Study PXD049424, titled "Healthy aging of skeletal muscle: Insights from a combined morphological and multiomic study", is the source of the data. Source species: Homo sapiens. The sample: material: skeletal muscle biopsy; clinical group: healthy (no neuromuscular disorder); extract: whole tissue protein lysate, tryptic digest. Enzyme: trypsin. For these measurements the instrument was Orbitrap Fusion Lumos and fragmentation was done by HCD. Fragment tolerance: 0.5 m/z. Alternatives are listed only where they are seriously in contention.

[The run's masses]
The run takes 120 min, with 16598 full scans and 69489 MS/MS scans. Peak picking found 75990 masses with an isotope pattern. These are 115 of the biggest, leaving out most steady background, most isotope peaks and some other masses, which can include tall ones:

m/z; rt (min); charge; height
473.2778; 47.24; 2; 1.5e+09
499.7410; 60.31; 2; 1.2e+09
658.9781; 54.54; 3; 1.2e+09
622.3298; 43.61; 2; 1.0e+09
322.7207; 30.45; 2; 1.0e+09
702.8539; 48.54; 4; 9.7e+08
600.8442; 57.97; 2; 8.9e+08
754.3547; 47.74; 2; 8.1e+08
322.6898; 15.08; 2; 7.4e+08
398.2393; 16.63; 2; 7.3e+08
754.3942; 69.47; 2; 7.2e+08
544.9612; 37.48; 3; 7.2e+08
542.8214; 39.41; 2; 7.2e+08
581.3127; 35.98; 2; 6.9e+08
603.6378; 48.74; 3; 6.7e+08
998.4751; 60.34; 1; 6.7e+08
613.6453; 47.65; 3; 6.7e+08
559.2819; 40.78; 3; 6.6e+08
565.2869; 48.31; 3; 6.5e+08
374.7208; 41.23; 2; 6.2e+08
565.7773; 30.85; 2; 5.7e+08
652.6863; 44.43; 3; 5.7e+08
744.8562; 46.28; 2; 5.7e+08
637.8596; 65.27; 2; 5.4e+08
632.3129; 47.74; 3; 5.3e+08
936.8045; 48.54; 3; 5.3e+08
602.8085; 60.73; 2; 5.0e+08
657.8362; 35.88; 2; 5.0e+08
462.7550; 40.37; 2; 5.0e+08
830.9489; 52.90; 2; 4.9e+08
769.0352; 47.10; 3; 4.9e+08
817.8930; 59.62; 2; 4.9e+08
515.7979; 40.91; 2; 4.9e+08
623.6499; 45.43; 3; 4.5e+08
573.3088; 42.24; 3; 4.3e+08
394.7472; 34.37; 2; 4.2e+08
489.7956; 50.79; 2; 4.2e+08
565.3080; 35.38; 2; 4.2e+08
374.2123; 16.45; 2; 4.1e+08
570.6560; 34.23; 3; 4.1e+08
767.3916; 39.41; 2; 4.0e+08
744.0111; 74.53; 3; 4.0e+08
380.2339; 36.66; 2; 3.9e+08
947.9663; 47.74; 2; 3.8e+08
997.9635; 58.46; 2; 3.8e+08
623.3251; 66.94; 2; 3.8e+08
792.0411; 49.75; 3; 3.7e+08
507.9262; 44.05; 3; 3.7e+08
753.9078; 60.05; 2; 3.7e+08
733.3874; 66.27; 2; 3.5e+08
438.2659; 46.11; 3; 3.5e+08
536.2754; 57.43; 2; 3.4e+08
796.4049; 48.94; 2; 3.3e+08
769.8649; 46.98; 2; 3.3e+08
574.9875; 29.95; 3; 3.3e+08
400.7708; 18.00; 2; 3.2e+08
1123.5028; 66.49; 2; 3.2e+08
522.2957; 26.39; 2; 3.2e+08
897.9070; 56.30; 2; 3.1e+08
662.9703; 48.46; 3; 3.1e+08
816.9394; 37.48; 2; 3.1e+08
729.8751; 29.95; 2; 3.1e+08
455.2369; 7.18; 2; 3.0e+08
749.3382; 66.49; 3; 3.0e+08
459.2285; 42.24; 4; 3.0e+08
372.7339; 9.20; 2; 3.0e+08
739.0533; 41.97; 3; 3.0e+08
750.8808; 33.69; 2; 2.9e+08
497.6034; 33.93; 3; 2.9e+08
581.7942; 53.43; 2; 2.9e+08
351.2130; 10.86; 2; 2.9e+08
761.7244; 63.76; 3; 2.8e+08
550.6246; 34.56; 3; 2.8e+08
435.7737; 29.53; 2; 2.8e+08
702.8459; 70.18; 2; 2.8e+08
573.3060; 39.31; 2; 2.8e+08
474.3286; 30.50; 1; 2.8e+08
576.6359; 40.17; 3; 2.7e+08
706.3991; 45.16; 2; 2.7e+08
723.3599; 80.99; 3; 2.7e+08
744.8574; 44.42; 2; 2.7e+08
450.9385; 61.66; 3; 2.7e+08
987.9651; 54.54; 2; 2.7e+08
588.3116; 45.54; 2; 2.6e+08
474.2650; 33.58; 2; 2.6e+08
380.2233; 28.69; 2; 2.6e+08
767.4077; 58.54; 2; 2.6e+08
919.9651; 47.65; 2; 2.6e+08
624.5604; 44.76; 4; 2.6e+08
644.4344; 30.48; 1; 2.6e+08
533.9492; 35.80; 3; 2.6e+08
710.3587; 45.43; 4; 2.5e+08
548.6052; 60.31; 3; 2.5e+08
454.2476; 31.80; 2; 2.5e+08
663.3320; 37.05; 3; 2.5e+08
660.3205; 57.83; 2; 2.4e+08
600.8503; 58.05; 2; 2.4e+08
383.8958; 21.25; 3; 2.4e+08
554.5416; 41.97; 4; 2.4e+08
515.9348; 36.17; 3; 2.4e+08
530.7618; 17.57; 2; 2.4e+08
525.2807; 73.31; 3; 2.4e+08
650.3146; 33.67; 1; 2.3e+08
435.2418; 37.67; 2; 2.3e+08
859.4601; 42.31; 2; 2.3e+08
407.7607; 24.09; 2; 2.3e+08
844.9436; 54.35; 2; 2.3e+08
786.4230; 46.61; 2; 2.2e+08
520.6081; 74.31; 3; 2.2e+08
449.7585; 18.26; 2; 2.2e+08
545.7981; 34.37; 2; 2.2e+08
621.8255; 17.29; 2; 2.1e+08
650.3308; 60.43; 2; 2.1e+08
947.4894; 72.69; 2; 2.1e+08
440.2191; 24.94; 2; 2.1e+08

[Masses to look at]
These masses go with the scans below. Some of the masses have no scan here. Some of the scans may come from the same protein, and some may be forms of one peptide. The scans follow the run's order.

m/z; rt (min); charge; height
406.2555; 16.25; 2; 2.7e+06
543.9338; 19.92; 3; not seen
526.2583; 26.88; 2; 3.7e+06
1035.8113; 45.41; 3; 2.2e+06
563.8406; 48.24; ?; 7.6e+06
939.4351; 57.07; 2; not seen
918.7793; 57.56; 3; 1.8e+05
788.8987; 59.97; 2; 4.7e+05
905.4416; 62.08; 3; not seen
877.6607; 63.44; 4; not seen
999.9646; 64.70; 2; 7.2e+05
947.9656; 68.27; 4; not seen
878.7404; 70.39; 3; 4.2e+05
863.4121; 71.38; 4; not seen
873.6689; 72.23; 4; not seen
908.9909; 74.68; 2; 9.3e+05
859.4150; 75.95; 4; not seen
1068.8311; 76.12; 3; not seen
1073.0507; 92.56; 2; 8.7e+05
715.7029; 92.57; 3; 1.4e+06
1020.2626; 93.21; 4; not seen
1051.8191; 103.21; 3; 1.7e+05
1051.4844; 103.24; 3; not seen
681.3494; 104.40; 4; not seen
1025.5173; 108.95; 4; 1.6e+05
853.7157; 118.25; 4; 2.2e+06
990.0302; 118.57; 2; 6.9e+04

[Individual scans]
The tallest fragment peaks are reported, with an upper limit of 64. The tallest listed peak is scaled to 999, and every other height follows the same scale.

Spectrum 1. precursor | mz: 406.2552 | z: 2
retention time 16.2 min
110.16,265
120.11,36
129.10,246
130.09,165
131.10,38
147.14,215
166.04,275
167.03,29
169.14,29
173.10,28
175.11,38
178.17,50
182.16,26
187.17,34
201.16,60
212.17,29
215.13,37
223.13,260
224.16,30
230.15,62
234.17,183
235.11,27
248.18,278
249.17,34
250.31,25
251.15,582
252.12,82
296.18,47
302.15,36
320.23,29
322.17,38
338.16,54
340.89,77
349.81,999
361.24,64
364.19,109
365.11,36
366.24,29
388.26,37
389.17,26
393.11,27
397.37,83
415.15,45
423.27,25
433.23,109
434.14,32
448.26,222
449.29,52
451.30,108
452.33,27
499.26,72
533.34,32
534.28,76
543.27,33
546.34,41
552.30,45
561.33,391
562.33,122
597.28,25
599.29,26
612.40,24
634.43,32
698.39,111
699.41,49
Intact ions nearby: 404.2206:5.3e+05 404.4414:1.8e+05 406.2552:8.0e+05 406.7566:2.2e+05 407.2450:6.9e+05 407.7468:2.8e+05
Assignments:
y(6)++	349.81
b(2)	251.15
y(5)	561.33
y(2)	248.18
H immonium	110.16
a(2)	223.13
y(1)-H2O	129.10
y(1)	147.14
b(2)-NH3	234.17
y(5) iso1	562.33
y(6)	698.39
b(4)-H2O	433.23
b(4)	451.30
parent-H2O++	397.37
y(3)	361.24
y(2)-H2O	230.15
b(3)	338.16
y(6) iso1	699.41
b(5)-H2O	546.34
b(4)-H2O iso1	434.14
b(3)-H2O	320.23
b(4) iso1	452.33
Putative IDs:
1) IHSLLTK - 99%

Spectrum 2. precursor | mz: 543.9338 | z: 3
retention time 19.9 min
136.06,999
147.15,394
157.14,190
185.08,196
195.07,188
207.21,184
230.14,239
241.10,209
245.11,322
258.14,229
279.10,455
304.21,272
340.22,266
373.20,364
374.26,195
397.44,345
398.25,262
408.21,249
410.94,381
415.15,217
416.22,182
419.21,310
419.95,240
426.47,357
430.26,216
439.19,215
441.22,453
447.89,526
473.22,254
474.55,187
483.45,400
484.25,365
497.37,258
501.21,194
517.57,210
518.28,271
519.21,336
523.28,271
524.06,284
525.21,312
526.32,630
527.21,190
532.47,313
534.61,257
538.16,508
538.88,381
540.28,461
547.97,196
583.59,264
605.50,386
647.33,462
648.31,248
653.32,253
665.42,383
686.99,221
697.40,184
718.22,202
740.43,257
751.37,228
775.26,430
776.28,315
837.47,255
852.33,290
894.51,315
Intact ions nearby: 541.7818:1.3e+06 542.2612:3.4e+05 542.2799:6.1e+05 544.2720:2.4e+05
Assignments:
Y immonium	136.06
y(8)++	447.89
parent-H2O+++	538.16
y(4)	540.28
y(3)	441.22
y(9)++	483.45
y(1)	147.15
y(11)++	605.50
b(7)++	397.44
b(4)-NH3	519.21
y(8)	894.51
y(7)++	419.21
y(2)	304.21
y(4)-NH3	523.28
y(6)	740.43
y(7)	837.47
y(5)	653.32
a(2)	230.14
b(2)	258.14
y(13)++	751.37
y(12)++	686.99
b(2)-NH3	241.10
b(6)-H2O	718.22
y(10)++	547.97
Putative IDs:
1) QEYDEAGPSIVHR(cit)K - 90%

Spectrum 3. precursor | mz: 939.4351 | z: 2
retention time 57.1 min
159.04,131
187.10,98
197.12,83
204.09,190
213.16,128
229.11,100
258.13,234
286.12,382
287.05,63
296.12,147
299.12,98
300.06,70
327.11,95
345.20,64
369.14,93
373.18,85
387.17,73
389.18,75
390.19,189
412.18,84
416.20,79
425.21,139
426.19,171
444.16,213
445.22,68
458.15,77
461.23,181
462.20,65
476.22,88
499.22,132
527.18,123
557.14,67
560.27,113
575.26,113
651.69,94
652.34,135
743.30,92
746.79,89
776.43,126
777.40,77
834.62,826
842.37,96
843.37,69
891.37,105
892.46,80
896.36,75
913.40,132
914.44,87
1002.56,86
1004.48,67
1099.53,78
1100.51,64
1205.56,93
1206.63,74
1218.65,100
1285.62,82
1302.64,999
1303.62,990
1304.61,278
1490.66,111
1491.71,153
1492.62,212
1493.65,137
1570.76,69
Assignments:
y(12)	1303.62
y(12) iso1	1304.61
b(3)	258.13
b(5)	444.16
y(2)	204.09
y(3)	390.19
y(4)	461.23
b(5)-H2O	426.19
y(14)	1491.71
y(12)++	652.34
y(7)	776.43
b(6)	575.26
y(5)	560.27
y(8)	891.37
y(2)-NH3	187.10
b(4)-H2O	369.14
y(14)++	746.79
y(3)-NH3	373.18
y(12)-H2O	1285.62
a(5)	416.20
y(7) iso1	777.40
y(17)++	896.36
b(4)	387.17
b(5) iso1	445.22
y(9)	1004.48
b(6)-H2O	557.14
y(4) iso1	462.20
Putative IDs:
1) SAVEGMPSN(deam)LDSEVAWGK - 90%

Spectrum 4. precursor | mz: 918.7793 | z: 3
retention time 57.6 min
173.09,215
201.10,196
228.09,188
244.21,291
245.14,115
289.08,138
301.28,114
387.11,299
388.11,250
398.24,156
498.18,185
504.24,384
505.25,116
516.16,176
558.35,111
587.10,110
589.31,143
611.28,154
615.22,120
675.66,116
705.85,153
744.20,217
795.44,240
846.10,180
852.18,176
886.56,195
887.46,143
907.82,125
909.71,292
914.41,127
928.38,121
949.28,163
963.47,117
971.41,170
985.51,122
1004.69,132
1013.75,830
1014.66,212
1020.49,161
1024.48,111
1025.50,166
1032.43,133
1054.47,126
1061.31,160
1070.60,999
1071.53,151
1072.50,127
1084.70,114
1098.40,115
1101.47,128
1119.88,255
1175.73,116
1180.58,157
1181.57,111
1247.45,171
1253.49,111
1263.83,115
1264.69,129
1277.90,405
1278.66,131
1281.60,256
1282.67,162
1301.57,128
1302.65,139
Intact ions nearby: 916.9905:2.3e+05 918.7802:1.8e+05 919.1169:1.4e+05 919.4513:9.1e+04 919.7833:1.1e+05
Assignments:
y(19)++	1070.60
y(23)++	1277.90
y(4)	504.24
y(12)	1281.60
y(7)	795.44
a(2)	173.09
b(2)	201.10
b(18)-H2O++	971.41
y(12) iso1	1282.67
y(11)	1180.58
y(7)++	398.24
y(13)++	705.85
b(17)-H2O++	914.41
b(10)-H2O	1054.47
b(6)	615.22
y(17)++	963.47
y(4) iso1	505.25
y(9)	1024.48
y(11) iso1	1181.57
Putative IDs:
1) VTPN(-nh3)GYTLDQC(cam)IQTGVDNPGHPFIK - 70%

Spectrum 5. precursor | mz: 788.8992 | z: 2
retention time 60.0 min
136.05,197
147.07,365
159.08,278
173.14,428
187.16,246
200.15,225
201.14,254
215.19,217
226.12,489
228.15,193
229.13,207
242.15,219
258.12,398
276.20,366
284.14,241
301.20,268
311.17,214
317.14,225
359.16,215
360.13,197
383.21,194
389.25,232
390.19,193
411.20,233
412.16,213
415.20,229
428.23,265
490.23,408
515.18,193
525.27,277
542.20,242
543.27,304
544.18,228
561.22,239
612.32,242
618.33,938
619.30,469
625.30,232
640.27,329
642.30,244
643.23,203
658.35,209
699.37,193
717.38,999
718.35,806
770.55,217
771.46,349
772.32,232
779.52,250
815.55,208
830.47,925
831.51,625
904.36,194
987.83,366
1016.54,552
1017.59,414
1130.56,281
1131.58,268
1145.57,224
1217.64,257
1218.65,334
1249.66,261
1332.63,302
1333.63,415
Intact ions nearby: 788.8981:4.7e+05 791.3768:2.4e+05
Assignments:
y(7)	717.38
y(6)	618.33
y(8)	830.47
y(8) iso1	831.51
y(9)	1016.54
b(3)-H2O	226.12
y(6) iso1	619.30
y(12)	1333.63
y(9) iso1	1017.59
y(4)	490.23
y(2)-H2O	258.12
y(2)	276.20
y(1)	147.07
y(11)	1218.65
b(6)-H2O or y(5)-H2O	543.27
W immonium	159.08
y(10)	1131.58
b(5)-H2O	428.23
b(6) or y(5)	561.22
y(3)	389.25
b(4)	359.16
y(7)-H2O	699.37
Putative IDs:
1) GSVDSN(deam)WIVGATLEK - 60%
2) GSVDSNWIVGATLEK isolated at M+1 - 15%
A deamidated peptide is hard to tell from a heavier isotope of the unmodified one.

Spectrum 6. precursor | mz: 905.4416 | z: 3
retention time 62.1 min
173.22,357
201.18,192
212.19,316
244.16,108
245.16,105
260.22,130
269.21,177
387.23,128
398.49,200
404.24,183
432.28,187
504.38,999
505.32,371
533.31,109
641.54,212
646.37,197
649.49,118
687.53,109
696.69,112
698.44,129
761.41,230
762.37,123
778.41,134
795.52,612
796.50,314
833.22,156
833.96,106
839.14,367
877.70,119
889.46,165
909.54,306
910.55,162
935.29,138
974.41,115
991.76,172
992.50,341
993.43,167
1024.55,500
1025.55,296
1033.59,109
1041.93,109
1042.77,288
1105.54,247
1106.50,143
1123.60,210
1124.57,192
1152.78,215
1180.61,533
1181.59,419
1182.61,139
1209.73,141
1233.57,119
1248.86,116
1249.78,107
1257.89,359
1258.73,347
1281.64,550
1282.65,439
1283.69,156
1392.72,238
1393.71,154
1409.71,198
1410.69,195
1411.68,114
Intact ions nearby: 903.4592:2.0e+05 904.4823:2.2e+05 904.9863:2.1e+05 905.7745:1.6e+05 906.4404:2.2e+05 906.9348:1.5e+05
Assignments:
y(4)	504.38
y(7)	795.52
y(12)	1281.64
y(11)	1180.61
y(9)	1024.55
y(12) iso1	1282.65
y(11) iso1	1181.59
y(4) iso1	505.32
y(23)+++	839.14
y(23)++	1257.89
a(2)	173.22
y(8)	909.54
y(9) iso1	1025.55
y(13)-NH3	1392.72
y(12)++ or y(5)	641.54
y(10)	1123.60
y(7)++	398.49
y(13)	1409.71
y(13) iso1	1410.69
b(2)	201.18
y(18)++	991.76
y(8) iso1	910.55
y(13)-NH3 iso1	1393.71
y(17)++	935.29
y(7)-NH3	778.41
y(2)	260.22
y(6)	698.44
y(16)++	877.70
y(19)++	1041.93
Putative IDs:
1) VTPNGYTLDQCIQTGVDNPGHPFIK - 99%

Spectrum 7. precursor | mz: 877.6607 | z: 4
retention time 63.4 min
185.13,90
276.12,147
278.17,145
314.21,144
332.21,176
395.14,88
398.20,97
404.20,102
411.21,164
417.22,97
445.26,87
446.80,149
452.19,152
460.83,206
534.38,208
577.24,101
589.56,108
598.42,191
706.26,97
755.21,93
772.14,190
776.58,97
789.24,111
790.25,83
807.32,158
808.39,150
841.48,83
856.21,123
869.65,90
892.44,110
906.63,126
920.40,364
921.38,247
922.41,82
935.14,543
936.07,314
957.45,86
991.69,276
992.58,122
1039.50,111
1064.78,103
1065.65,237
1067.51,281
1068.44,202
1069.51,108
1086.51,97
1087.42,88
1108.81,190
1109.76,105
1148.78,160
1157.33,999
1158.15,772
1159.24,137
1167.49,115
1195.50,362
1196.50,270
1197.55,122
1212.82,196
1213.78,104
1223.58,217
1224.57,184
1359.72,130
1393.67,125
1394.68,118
Assignments:
y(21)++	1157.33
y(17)++	935.14
b(7)	920.40
b(9)	1195.50
b(8)	1067.51
y(18)++	991.69
b(9) iso1	1196.50
b(7) iso1	921.38
y(10)	1223.58
b(8)++	534.38
b(7)++	460.83
b(9)++	598.42
y(20)++	1108.81
y(10) iso1	1224.57
b(6)	807.32
a(2)	276.12
y(2)	278.17
y(16)++	906.63
y(12)	1393.67
y(12) iso1	1394.68
a(9)	1167.49
b(6)-H2O	789.24
a(8)	1039.50
a(7)	892.44
b(6)++	404.20
b(4)	577.24
y(9)	1086.51
y(14)++	776.58
b(5)	706.26
y(6)	755.21
y(8)	957.45
Putative IDs:
1) FRC(cam)P(ox)ETLFQPSFIGMESAGIHETTYNSIMK - 70%

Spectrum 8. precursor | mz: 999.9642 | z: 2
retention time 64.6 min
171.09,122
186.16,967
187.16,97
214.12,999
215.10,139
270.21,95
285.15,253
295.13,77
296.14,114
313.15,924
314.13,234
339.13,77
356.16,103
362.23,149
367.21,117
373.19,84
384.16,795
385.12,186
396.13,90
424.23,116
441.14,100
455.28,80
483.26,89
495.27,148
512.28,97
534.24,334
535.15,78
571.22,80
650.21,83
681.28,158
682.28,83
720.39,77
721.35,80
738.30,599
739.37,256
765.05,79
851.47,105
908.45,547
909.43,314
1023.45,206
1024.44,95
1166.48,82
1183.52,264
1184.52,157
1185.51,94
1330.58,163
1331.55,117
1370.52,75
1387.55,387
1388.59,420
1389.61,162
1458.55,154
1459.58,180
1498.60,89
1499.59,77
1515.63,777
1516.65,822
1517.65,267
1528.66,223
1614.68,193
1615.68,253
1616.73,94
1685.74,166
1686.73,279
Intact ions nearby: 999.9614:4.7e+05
Assignments: no assignments
Putative IDs: none found

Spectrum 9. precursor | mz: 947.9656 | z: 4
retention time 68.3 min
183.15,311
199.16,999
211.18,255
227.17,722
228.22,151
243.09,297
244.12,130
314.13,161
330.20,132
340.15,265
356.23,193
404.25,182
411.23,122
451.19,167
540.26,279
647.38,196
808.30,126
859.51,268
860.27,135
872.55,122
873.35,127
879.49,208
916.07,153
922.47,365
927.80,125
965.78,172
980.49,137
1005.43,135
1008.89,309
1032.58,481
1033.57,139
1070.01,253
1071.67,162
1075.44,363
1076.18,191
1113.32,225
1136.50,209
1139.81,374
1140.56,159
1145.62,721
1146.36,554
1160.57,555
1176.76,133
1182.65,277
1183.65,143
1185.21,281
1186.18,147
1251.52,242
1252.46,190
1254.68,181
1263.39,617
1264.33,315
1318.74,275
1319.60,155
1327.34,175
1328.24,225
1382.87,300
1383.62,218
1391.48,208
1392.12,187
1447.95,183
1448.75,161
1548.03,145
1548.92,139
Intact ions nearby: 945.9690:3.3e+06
Assignments:
a(2)	199.16
b(2)	227.17
y(30)+++	1145.62
y(22)++	1263.39
y(27)+++	1032.58
b(20)-H2O++	1139.81
b(19)++ or y(28)+++	1075.44
y(20)++	1185.21
y(11)	1251.52
y(10)	1136.50
y(24)++	1391.48
y(6)	647.38
b(3)	356.23
y(11) iso1	1252.46
y(25)++	1447.95
y(4)	404.25
y(23)++ or b(23)++	1327.34
y(25)+++	965.78
y(18)++	1071.67
y(27)++	1548.03
y(9)	1005.43
y(3)-NH3	330.20
y(8)-H2O	873.35
Putative IDs:
1) LLEPLEAEIQQGVNLKEEDFNKDMNEDNEGTVK - 90%

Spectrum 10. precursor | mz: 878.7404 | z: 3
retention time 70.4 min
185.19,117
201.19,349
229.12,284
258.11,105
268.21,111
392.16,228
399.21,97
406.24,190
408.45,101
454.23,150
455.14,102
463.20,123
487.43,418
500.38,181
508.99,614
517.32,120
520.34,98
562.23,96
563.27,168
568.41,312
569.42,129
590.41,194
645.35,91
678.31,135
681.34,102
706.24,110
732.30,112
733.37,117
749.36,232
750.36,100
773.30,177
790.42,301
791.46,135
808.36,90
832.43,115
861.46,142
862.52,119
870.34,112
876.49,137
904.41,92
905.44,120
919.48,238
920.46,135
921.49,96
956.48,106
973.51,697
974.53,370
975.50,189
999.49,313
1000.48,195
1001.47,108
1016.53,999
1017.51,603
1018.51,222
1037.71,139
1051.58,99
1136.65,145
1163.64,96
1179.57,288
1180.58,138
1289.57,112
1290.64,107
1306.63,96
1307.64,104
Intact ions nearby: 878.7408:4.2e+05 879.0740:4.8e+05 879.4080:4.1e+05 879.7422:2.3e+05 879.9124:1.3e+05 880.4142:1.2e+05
Assignments:
y(9)	1016.53
y(9)++	508.99
y(9) iso1	1017.51
a(2)	201.19
y(9)-NH3	999.49
b(7)	790.42
y(10)	1179.57
b(2)	229.12
y(8)	919.48
y(6)	749.36
b(3)	392.16
y(9)-NH3 iso1	1000.48
y(10)++	590.41
y(3)	406.24
b(7)-NH3	773.30
y(4)	563.27
b(7) iso1	791.46
y(5)	678.31
y(8) iso1	920.46
b(4)	463.20
y(6)-NH3	732.30
y(12)++	706.24
y(2)-NH3	258.11
y(6) iso1	750.36
b(8)-NH3	904.41
Putative IDs:
1) DLYANNVMSGGTTMYPGIADR(cit)MQK - 90%

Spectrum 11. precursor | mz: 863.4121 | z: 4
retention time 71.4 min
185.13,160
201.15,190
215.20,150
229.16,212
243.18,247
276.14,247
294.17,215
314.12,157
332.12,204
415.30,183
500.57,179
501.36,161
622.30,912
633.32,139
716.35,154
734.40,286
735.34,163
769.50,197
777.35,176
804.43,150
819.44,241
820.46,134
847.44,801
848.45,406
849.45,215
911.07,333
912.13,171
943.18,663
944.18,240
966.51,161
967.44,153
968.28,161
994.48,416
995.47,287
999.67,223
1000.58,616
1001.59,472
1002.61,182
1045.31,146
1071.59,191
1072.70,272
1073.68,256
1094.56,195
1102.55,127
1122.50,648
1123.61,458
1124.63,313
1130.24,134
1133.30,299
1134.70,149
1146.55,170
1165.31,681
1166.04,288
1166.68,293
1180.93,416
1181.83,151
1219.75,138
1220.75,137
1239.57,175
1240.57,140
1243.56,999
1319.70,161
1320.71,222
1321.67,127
Assignments:
b(7)	847.44
y(21)++	1165.31
y(17)++	943.18
b(9)	1122.50
b(9) iso1	1123.61
b(8)	994.48
b(7) iso1	848.45
b(21)-H2O++	1166.04
b(8) iso1	995.47
b(6)	734.40
a(2) or y(2)-H2O	276.14
a(7)	819.44
y(18)++	999.67
y(2)	294.17
a(9)	1094.56
y(21)+++	777.35
y(10)	1239.57
b(6) iso1	735.34
a(8)	966.51
b(6)-H2O	716.35
y(10) iso1	1240.57
b(5)	633.32
b(10)	1219.75
y(9)	1102.55
Putative IDs:
1) FRCPETLFQPSFIGMESAGIHETTYNSIM(ox)K - 90%

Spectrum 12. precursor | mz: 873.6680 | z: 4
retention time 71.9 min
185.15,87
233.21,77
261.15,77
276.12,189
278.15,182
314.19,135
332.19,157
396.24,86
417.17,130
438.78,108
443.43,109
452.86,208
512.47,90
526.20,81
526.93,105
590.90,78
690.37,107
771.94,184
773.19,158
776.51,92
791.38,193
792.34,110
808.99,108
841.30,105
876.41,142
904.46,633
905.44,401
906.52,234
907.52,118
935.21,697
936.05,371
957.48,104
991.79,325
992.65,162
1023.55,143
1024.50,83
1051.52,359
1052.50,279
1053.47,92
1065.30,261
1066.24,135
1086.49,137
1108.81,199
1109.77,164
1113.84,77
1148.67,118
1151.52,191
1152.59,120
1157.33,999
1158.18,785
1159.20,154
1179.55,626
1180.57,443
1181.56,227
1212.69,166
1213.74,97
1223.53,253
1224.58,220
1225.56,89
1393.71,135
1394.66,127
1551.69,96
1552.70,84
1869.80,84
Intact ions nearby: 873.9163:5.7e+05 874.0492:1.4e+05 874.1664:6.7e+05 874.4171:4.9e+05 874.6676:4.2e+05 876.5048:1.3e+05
Assignments:
y(21)++	1157.33
y(17)++	935.21
b(7)	904.46
b(9)	1179.55
b(9) iso1	1180.57
b(7) iso1	905.44
b(8)	1051.52
y(18)++	991.79
b(8) iso1	1052.50
y(19)++	1065.30
y(10)	1223.53
y(10) iso1	1224.58
b(7)++	452.86
y(20)++	1108.81
b(6)	791.38
a(9)	1151.52
a(2)	276.12
y(21)+++	771.94
y(2)	278.15
a(8)	1023.55
a(7)	876.41
y(9)	1086.49
y(12)	1393.71
y(12) iso1	1394.66
b(6) iso1	792.34
b(5)	690.37
y(15)++ or b(14)++	841.30
y(8)	957.48
y(14) or b(27)++	1551.69
y(14)++	776.51
b(6)++	396.24
b(8)++	526.20
y(2)-NH3	261.15
Putative IDs:
1) FRC(cam)PETLFQPSFIGMESAGIHETTYNSIMK - 99%

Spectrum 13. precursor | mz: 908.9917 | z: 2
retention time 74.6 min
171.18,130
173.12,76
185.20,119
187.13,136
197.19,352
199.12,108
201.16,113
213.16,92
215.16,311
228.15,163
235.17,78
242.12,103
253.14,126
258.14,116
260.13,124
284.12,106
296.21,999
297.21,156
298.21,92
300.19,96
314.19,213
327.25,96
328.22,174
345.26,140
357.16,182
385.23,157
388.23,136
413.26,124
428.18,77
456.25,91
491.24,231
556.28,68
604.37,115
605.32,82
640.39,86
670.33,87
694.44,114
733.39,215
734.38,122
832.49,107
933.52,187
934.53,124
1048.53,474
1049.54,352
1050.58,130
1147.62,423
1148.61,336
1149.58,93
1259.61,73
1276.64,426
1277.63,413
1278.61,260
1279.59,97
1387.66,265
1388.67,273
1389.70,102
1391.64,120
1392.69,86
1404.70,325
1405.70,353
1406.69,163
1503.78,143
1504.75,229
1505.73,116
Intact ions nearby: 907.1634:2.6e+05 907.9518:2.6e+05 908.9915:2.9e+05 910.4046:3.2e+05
Assignments:
b(3)-H2O	296.21
y(10)	1048.53
y(12)	1276.64
y(11)	1147.62
y(12) iso1	1277.63
y(13) iso1	1405.70
b(2)-H2O	197.19
y(10) iso1	1049.54
y(11) iso1	1148.61
y(13)	1404.70
b(2)	215.16
y(13)-NH3 iso1	1388.67
y(13)-NH3	1387.66
y(5)	491.24
y(7)	733.39
b(3)	314.19
y(9)	933.52
a(4)	385.23
y(14)	1503.78
a(2)	187.13
y(4)	388.23
b(4)	413.26
y(9) iso1	934.53
y(2)	260.13
y(7) iso1	734.38
y(6)	604.37
y(8)	832.49
y(2)-H2O	242.12
b(6)	670.33
y(12)-NH3	1259.61
Putative IDs:
1) ITVVQEVDTVEICGALK - 99%

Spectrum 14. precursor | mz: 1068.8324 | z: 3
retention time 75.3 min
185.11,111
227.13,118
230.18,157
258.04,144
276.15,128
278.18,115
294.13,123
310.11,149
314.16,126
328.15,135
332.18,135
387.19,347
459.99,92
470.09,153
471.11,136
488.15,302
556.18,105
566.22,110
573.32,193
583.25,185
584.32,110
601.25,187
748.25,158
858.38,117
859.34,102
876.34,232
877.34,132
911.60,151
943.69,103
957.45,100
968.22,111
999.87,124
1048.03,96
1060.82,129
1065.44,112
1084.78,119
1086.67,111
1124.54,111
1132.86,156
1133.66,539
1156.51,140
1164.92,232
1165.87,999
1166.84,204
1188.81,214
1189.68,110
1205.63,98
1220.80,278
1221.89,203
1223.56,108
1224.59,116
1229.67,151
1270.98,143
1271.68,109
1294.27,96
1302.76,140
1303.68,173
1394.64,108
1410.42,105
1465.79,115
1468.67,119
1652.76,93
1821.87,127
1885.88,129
Assignments:
b(21)-H2O++	1165.87
b(3)	387.19
b(4)	488.15
y(21)++	1164.92
b(7)	876.34
b(5)	601.25
b(5)-H2O	583.25
b(6)	748.25
b(4)-H2O	470.09
b(2)	258.04
y(23)++	1302.76
b(7) iso1	877.34
y(18)++	999.87
b(7)-H2O	858.38
y(2)	278.18
b(20)++	1124.54
y(10)	1223.56
y(8)	957.45
Putative IDs:
1) C(cam)PETLFQPSFIGM(ox)ESAGIHETTYNSIMK - 35%

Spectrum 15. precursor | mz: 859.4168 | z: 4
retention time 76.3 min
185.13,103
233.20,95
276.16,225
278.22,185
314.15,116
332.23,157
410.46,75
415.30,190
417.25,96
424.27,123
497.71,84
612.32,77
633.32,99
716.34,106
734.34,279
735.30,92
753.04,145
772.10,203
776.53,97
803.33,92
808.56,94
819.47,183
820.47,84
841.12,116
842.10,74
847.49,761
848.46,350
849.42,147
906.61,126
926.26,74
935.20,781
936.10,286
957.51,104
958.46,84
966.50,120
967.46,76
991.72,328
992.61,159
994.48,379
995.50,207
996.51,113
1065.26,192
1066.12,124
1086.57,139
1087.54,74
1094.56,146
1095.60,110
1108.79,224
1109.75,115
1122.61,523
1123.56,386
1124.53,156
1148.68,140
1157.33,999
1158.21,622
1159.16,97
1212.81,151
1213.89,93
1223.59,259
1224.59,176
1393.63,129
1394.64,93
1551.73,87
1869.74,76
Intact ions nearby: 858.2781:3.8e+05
Against scan 12, the neutral mass is about 57.00 Da lighter. Shared peaks include scan 12's y(12), y(14)++, y(17)++, y(18)++, y(19)++, y(20)++, y(21)++ and y(21)+++. Shifted by that mass, divided by the ion's charge: scan 12's b(5) to 633.32, b(6) to 734.34, b(7) to 847.49, b(7)++ to 424.27, b(8) to 994.48.
Assignments:
y(21)++	1157.33
y(17)++	935.20
b(7)	847.49
b(9)	1122.61
b(9) iso1	1123.56
b(8)	994.48
b(7) iso1	848.46
y(18)++	991.72
b(6)	734.34
y(10)	1223.59
a(2)	276.16
y(20)++	1108.79
b(8) iso1	995.50
y(21)+++	772.10
y(19)++	1065.26
y(2)	278.22
a(7)	819.47
y(10) iso1	1224.59
a(9)	1094.56
y(9)	1086.57
y(12)	1393.63
y(16)++	906.61
b(7)++	424.27
a(8)	966.50
y(15)++	841.12
b(6)-H2O	716.34
y(8)	957.51
b(5)	633.32
y(14)++	776.53
y(12) iso1	1394.64
b(6) iso1	735.30
y(14)	1551.73
b(8)++	497.71
y(10)++	612.32
y(9) iso1	1087.54
Putative IDs:
1) FRCPETLFQPSFIGMESAGIHETTYNSIMK - 90%

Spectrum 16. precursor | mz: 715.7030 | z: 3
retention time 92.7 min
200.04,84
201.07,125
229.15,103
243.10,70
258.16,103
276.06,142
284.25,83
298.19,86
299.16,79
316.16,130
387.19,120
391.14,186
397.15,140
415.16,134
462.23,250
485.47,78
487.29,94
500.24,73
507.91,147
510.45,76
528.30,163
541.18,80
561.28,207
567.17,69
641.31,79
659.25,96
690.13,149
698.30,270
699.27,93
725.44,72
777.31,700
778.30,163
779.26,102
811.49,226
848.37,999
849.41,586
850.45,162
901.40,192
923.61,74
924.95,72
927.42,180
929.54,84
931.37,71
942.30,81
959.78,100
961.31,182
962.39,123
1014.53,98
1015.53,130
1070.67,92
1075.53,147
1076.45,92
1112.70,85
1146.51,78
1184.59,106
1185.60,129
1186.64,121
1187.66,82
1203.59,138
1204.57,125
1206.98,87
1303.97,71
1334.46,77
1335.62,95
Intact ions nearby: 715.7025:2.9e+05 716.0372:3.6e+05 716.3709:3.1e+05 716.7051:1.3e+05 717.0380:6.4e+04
Assignments:
y(8)	848.37
y(7)	777.31
y(8) iso1	849.41
b(7)	698.30
y(4)	462.23
b(8)	811.49
y(5)	561.28
y(3)	391.14
y(9)	961.31
y(7) iso1	778.30
y(10)	1075.53
y(2)	276.06
y(12)	1203.59
y(12) iso1	1204.57
y(9) iso1	962.39
b(12)	1184.59
y(2)-H2O	258.16
b(7) iso1	699.27
b(11)	1070.67
y(10) iso1	1076.45
b(3)	284.25
y(11)	1146.51
y(13)	1334.46
b(10)++	500.24
y(18)++	931.37
Putative IDs:
1) LGIPMSVLMGANIASEVADEK - 99%

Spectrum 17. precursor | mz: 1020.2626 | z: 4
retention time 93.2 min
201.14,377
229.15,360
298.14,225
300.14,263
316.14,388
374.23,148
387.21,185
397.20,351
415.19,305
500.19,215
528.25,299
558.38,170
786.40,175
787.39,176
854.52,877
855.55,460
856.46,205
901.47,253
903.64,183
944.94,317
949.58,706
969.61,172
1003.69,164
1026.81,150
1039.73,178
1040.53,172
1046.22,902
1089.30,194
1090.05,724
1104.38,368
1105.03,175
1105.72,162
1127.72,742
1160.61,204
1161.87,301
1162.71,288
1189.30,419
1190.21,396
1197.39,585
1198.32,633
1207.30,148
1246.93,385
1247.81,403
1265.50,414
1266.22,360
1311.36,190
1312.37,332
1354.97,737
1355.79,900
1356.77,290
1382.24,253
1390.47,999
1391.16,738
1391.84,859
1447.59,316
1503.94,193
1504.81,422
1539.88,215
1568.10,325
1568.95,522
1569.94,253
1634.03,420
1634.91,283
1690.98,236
Assignments:
y(30)+++	1046.22
y(25)++	1355.79
y(8)	854.52
y(32)+++	1127.72
y(26)++	1391.16
b(26)++	1354.97
y(31)+++	1090.05
y(22)++	1198.32
y(30)++	1568.95
y(8) iso1	855.55
y(28)++	1504.81
b(23)++	1189.30
y(23)++	1247.81
y(24)++	1312.37
y(27)++	1447.59
b(6)++	300.14
y(26)-H2O++	1382.24
y(32)++	1690.98
y(33)+++	1160.61
y(20)++	1105.03
y(9)	969.61
y(5)	558.38
y(28)+++	1003.69
Putative IDs:
1) LGIPMSVLMGANIASEVADEKFCETTIGCKDPAQGQLLK - 99%

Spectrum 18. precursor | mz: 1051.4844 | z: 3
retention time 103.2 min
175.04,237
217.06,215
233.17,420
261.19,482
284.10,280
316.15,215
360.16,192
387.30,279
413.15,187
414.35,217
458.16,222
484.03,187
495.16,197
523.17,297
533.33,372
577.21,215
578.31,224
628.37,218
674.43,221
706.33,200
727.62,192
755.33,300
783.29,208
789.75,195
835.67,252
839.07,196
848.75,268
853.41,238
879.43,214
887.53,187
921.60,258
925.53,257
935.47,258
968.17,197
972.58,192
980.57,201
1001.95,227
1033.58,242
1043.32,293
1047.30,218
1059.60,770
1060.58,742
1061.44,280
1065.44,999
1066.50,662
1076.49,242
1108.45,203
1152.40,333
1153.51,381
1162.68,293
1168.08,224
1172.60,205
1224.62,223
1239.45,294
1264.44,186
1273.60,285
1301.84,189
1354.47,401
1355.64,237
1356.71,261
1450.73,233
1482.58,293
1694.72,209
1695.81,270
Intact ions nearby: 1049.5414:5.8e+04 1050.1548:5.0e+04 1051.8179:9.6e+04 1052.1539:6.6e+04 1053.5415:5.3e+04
Assignments:
y(8)	1065.44
y(8) iso1	1066.50
y(11)	1354.47
y(8)++	533.33
y(9)	1152.40
y(10)	1239.45
y(12)	1482.58
b(4)	387.30
b(15)++	835.67
y(6)	853.41
y(11) iso1	1355.64
y(1) or a(2)	175.04
b(5)	458.16
y(4)	577.21
b(3)	316.15
y(5)	706.33
y(7)	968.17
Putative IDs:
1) AMLAAIYNTTELVMM(ox)QDSSPDFEDTWR isolated at M+1 - 40%
2) AMLAAIYNTTELVM(ox)MQDSSPDFEDTWR isolated at M+1 - 40%
Too few site-determining ions to place the modification firmly.

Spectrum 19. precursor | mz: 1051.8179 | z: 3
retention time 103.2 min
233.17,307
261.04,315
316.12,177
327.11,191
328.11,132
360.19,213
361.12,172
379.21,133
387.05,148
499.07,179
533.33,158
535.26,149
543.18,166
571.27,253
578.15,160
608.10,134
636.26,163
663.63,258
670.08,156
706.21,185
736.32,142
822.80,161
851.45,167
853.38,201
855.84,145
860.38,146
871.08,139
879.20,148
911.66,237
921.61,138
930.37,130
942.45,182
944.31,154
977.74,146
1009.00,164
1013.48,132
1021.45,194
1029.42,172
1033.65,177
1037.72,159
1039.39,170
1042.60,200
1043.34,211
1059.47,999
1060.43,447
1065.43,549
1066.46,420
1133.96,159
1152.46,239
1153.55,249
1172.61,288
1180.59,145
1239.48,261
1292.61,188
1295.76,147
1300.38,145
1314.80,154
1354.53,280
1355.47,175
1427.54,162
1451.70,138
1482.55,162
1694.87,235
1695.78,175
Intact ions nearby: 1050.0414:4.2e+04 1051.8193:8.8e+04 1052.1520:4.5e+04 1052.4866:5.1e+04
Assignments:
y(8)	1065.43
y(8) iso1	1066.46
y(11)	1354.53
y(10)	1239.48
b(6)	571.27
y(9)	1152.46
y(6)	853.38
y(17)-H2O++	1042.60
b(12)	1292.61
y(5)	706.21
b(3)	316.12
y(11) iso1	1355.47
y(2)	361.12
y(12)	1482.55
y(8)++	533.33
b(4)	387.05
y(15)++	930.37
Putative IDs:
1) AMLAAIYNTTELVM(ox)MQDSSPDFEDTWR isolated at M+2 - 55%
2) AMLAAIYNTTELVMM(ox)QDSSPDFEDTWR isolated at M+2 - 30%
3) AMLAAIYN(deam)TTELVM(ox)MQDSSPDFEDTWR isolated at M+1 - 5%

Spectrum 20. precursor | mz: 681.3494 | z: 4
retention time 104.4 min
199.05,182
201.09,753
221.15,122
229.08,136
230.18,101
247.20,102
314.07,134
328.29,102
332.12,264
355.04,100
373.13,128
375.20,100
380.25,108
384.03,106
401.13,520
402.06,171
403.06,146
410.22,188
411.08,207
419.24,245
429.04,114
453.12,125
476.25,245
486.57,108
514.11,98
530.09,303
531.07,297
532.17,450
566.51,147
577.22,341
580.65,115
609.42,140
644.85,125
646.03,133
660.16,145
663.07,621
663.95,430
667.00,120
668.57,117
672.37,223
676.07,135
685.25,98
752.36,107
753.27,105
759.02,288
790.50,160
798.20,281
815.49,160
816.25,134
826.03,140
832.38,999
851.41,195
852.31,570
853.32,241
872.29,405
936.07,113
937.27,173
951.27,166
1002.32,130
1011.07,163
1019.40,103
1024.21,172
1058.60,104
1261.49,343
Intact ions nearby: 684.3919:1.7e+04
Assignments:
y(21)+++	832.38
a(2)	201.09
b(7)	852.31
y(15)++	872.29
y(5)	577.22
y(13)++	759.02
y(4)	476.25
b(7) iso1	853.32
b(17)++	1024.21
y(14)++	815.49
b(2)	229.08
y(16)++	936.07
y(3)	375.20
Putative IDs:
1) DLTDYLMKILTERGYSFVTTAER - 90%

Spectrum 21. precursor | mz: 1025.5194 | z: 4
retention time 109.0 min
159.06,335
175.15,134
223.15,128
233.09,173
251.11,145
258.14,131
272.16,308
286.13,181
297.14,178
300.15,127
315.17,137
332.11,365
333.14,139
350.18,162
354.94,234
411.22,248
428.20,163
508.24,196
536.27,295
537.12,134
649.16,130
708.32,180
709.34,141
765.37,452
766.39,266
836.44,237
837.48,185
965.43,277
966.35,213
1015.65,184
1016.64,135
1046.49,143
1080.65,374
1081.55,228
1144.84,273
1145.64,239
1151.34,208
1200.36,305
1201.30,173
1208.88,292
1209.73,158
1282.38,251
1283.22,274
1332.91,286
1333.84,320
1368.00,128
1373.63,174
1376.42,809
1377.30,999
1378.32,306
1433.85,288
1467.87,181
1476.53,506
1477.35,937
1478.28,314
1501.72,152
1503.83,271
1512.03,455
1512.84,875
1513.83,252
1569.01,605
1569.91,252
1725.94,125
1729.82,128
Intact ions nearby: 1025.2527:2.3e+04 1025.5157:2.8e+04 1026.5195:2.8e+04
Assignments:
y(23)++	1376.42
y(25)++	1476.53
y(26)++	1512.03
y(7)	765.37
y(10) or y(18)++	1080.65
b(3)-H2O	332.11
W immonium	159.06
b(4)	536.27
y(20)++	1208.88
y(22)++	1332.91
y(9)	965.43
y(19)++	1144.84
y(7) iso1	766.39
y(21)++	1282.38
y(3)	411.22
y(8)	836.44
y(6)++	354.94
y(9) iso1	966.35
a(4)	508.24
y(6)	708.32
b(2)-H2O	233.09
b(3)	350.18
b(2)	251.11
y(1)	175.15
b(4) iso1	537.12
b(5)	649.16
y(15)	1729.82
a(2)	223.15
Putative IDs:
1) YSVWIGGSILASLSTFQQMWITKQEYDEAGPSIVHR isolated at M+1 - 25%
2) YSVWIGGSILASLSTFQQMWITKQ(deam)EYDEAGPSIVHR - 15%
A deamidated peptide is hard to tell from a heavier isotope of the unmodified one.

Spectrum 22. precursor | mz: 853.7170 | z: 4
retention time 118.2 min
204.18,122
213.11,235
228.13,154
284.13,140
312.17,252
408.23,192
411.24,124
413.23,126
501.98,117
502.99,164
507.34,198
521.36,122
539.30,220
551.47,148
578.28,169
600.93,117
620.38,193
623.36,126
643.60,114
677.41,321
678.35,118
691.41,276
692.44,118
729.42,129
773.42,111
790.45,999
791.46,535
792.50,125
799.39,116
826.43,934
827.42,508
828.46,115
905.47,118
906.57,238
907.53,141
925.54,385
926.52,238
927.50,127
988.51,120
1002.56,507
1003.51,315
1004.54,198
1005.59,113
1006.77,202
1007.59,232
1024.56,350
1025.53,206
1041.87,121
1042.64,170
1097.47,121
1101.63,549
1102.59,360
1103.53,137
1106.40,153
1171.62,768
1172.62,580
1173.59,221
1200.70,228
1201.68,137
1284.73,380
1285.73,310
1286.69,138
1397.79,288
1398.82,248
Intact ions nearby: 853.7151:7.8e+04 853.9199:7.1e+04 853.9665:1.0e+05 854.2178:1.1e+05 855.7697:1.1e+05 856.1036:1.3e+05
Assignments:
b(8)	790.45
y(7)	826.43
y(10)	1171.62
y(10) iso1	1172.62
b(11)	1101.63
b(8) iso1	791.46
y(7) iso1	827.42
b(10)	1002.56
y(8)	925.54
y(11)	1284.73
b(11) iso1	1102.59
y(9)	1024.56
b(10) iso1	1003.51
y(11) iso1	1285.73
y(12)	1397.79
b(7)	691.41
y(12) iso1	1398.82
y(16)++	906.57
y(8) iso1	926.52
b(20)++ or y(9)-NH3	1007.59
b(12)	1200.70
y(9) iso1	1025.53
y(18)++	1006.77
b(6)	620.38
y(20)++	1106.40
b(11)++	551.47
b(12) iso1	1201.68
y(6)	729.42
b(5)	521.36
y(2)	204.18
b(7) iso1	692.44
b(8)-NH3	773.42
Putative IDs:
1) LPPNVVAVPDVVQAAEDADILIFVVPHQFIGK isolated at M+1 - 40%
2) LPPNVVAVPDVVQ(deam)AAEDADILIFVVPHQFIGK - 35%
A deamidated peptide is hard to tell from a heavier isotope of the unmodified one.

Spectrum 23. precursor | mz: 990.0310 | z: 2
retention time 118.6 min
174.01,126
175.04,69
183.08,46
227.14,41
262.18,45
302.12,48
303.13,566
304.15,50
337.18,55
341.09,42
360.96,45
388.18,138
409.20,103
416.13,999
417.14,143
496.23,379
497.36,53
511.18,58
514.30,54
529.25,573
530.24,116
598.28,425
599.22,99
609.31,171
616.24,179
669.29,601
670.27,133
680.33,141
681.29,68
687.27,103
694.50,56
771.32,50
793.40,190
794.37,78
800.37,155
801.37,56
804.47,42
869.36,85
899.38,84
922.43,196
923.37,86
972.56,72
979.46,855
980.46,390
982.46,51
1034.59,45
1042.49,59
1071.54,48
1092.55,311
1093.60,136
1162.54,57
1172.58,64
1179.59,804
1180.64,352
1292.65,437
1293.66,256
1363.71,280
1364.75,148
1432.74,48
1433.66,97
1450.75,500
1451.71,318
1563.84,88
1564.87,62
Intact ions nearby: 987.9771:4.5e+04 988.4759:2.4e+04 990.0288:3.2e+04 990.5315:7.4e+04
Assignments:
b(3)	416.13
y(9)	979.46
y(11)	1179.59
b(6)-H2O	669.29
b(4)	529.25
b(2)	303.13
y(14)	1450.75
y(12)	1292.65
b(5)-H2O	598.28
y(9) iso1	980.46
y(4)	496.23
y(11) iso1	1180.64
y(14) iso1	1451.71
y(10)	1092.55
y(13)	1363.71
y(12) iso1	1293.66
y(8)	922.43
y(7)	793.40
b(5)	616.24
y(5)	609.31
b(7)	800.37
y(13) iso1	1364.75
b(3) iso1	417.14
y(6)	680.33
a(3)	388.18
y(10) iso1	1093.60
b(6)-H2O iso1	670.27
b(1)	174.01
b(4) iso1	530.24
y(3)	409.20
b(6)	687.27
b(5)-H2O iso1	599.22
y(14)-NH3	1433.66
y(15)	1563.84
y(8) iso1	923.37
b(8)-H2O	869.36
y(7) iso1	794.37
a(9)	972.56
y(1)	175.04
y(6) iso1	681.29
y(15) iso1	1564.87
b(4)-H2O	511.18
y(11)-NH3	1162.54
b(7) iso1	801.37
y(4) iso1	497.36
b(9)-H2O	982.46
y(14)-H2O	1432.74
y(2)	262.18
Putative IDs:
1) (ac)-MELLSALSLGELALSFSR - 99%

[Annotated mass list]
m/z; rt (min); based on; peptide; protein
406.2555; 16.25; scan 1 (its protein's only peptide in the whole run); IHSLLTK; VWA3A (rests on one peptide)
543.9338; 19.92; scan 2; QEYDEAGPSIVHR(cit)K; ACTA1 (or a close relative)
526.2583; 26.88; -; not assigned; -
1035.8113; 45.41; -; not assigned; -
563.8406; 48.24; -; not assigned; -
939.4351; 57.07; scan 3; SAVEGMPSN(deam)LDSEVAWGK; DMD
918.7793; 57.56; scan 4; VTPN(-nh3)GYTLDQC(cam)IQTGVDNPGHPFIK (uncertain); CKMT2, if the peptide is right
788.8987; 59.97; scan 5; GSVDSN(deam)WIVGATLEK (uncertain); TOMM40, if the peptide is right
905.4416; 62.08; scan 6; VTPNGYTLDQCIQTGVDNPGHPFIK; CKMT2
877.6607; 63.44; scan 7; FRC(cam)P(ox)ETLFQPSFIGMESAGIHETTYNSIMK (uncertain); ACTA1 (or a close relative), if the peptide is right
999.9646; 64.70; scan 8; not assigned; -
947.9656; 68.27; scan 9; LLEPLEAEIQQGVNLKEEDFNKDMNEDNEGTVK; DMD
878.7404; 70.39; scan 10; DLYANNVMSGGTTMYPGIADR(cit)MQK; ACTA1
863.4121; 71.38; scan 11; FRCPETLFQPSFIGMESAGIHETTYNSIM(ox)K; ACTA1 (or a close relative)
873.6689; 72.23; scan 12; FRC(cam)PETLFQPSFIGMESAGIHETTYNSIMK; ACTA1 (or a close relative)
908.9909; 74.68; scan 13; ITVVQEVDTVEICGALK; GPD1
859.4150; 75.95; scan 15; FRCPETLFQPSFIGMESAGIHETTYNSIMK; ACTA1 (or a close relative)
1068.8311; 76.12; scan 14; C(cam)PETLFQPSFIGM(ox)ESAGIHETTYNSIMK (only a guess); ACTA1 (or a close relative), if the peptide is right
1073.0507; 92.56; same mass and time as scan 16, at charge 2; LGIPMSVLMGANIASEVADEK; GPD1
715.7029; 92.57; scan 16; LGIPMSVLMGANIASEVADEK; GPD1
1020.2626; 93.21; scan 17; LGIPMSVLMGANIASEVADEKFCETTIGCKDPAQGQLLK; GPD1
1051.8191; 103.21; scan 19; AMLAAIYNTTELVM(ox)MQDSSPDFEDTWR isolated at M+2 (modification uncertain); COQ9
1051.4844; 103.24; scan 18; AMLAAIYNTTELVMM(ox)QDSSPDFEDTWR isolated at M+1 (site uncertain); COQ9
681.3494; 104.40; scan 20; DLTDYLMKILTERGYSFVTTAER; ACTA1 (or a close relative)
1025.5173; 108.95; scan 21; YSVWIGGSILASLSTFQQMWITKQEYDEAGPSIVHR isolated at M+1 (only a guess); ACTA1, if the peptide is right
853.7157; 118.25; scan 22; LPPNVVAVPDVVQAAEDADILIFVVPHQFIGK isolated at M+1 (only a guess); GPD1, if the peptide is right
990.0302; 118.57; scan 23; (ac)-MELLSALSLGELALSFSR; TMEM38A

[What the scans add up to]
- Scans 2, 10, 11, 12, 15 and 20: 4 peptides of Actin, alpha skeletal muscle (ACTA1, P68133). These scans cover residues 186-208, 257-286, 294-317 and 362-375 of its 377 residues. 3 of the peptides could also come from a close relative. Scans 7, 14 and 21 may belong here too.
- Scans 3 and 9: 2 peptides of Dystrophin (DMD, P11532). These scans cover residues 1598-1615 and 1793-1825 of its 3685 residues.
- Scans 13, 16 and 17: 3 peptides of Glycerol-3-phosphate dehydrogenase [NAD(+)], cytoplasmic (GPD1, P21695). These scans cover residues 140-178 and 188-204 of its 349 residues. Scan 22 may belong here too.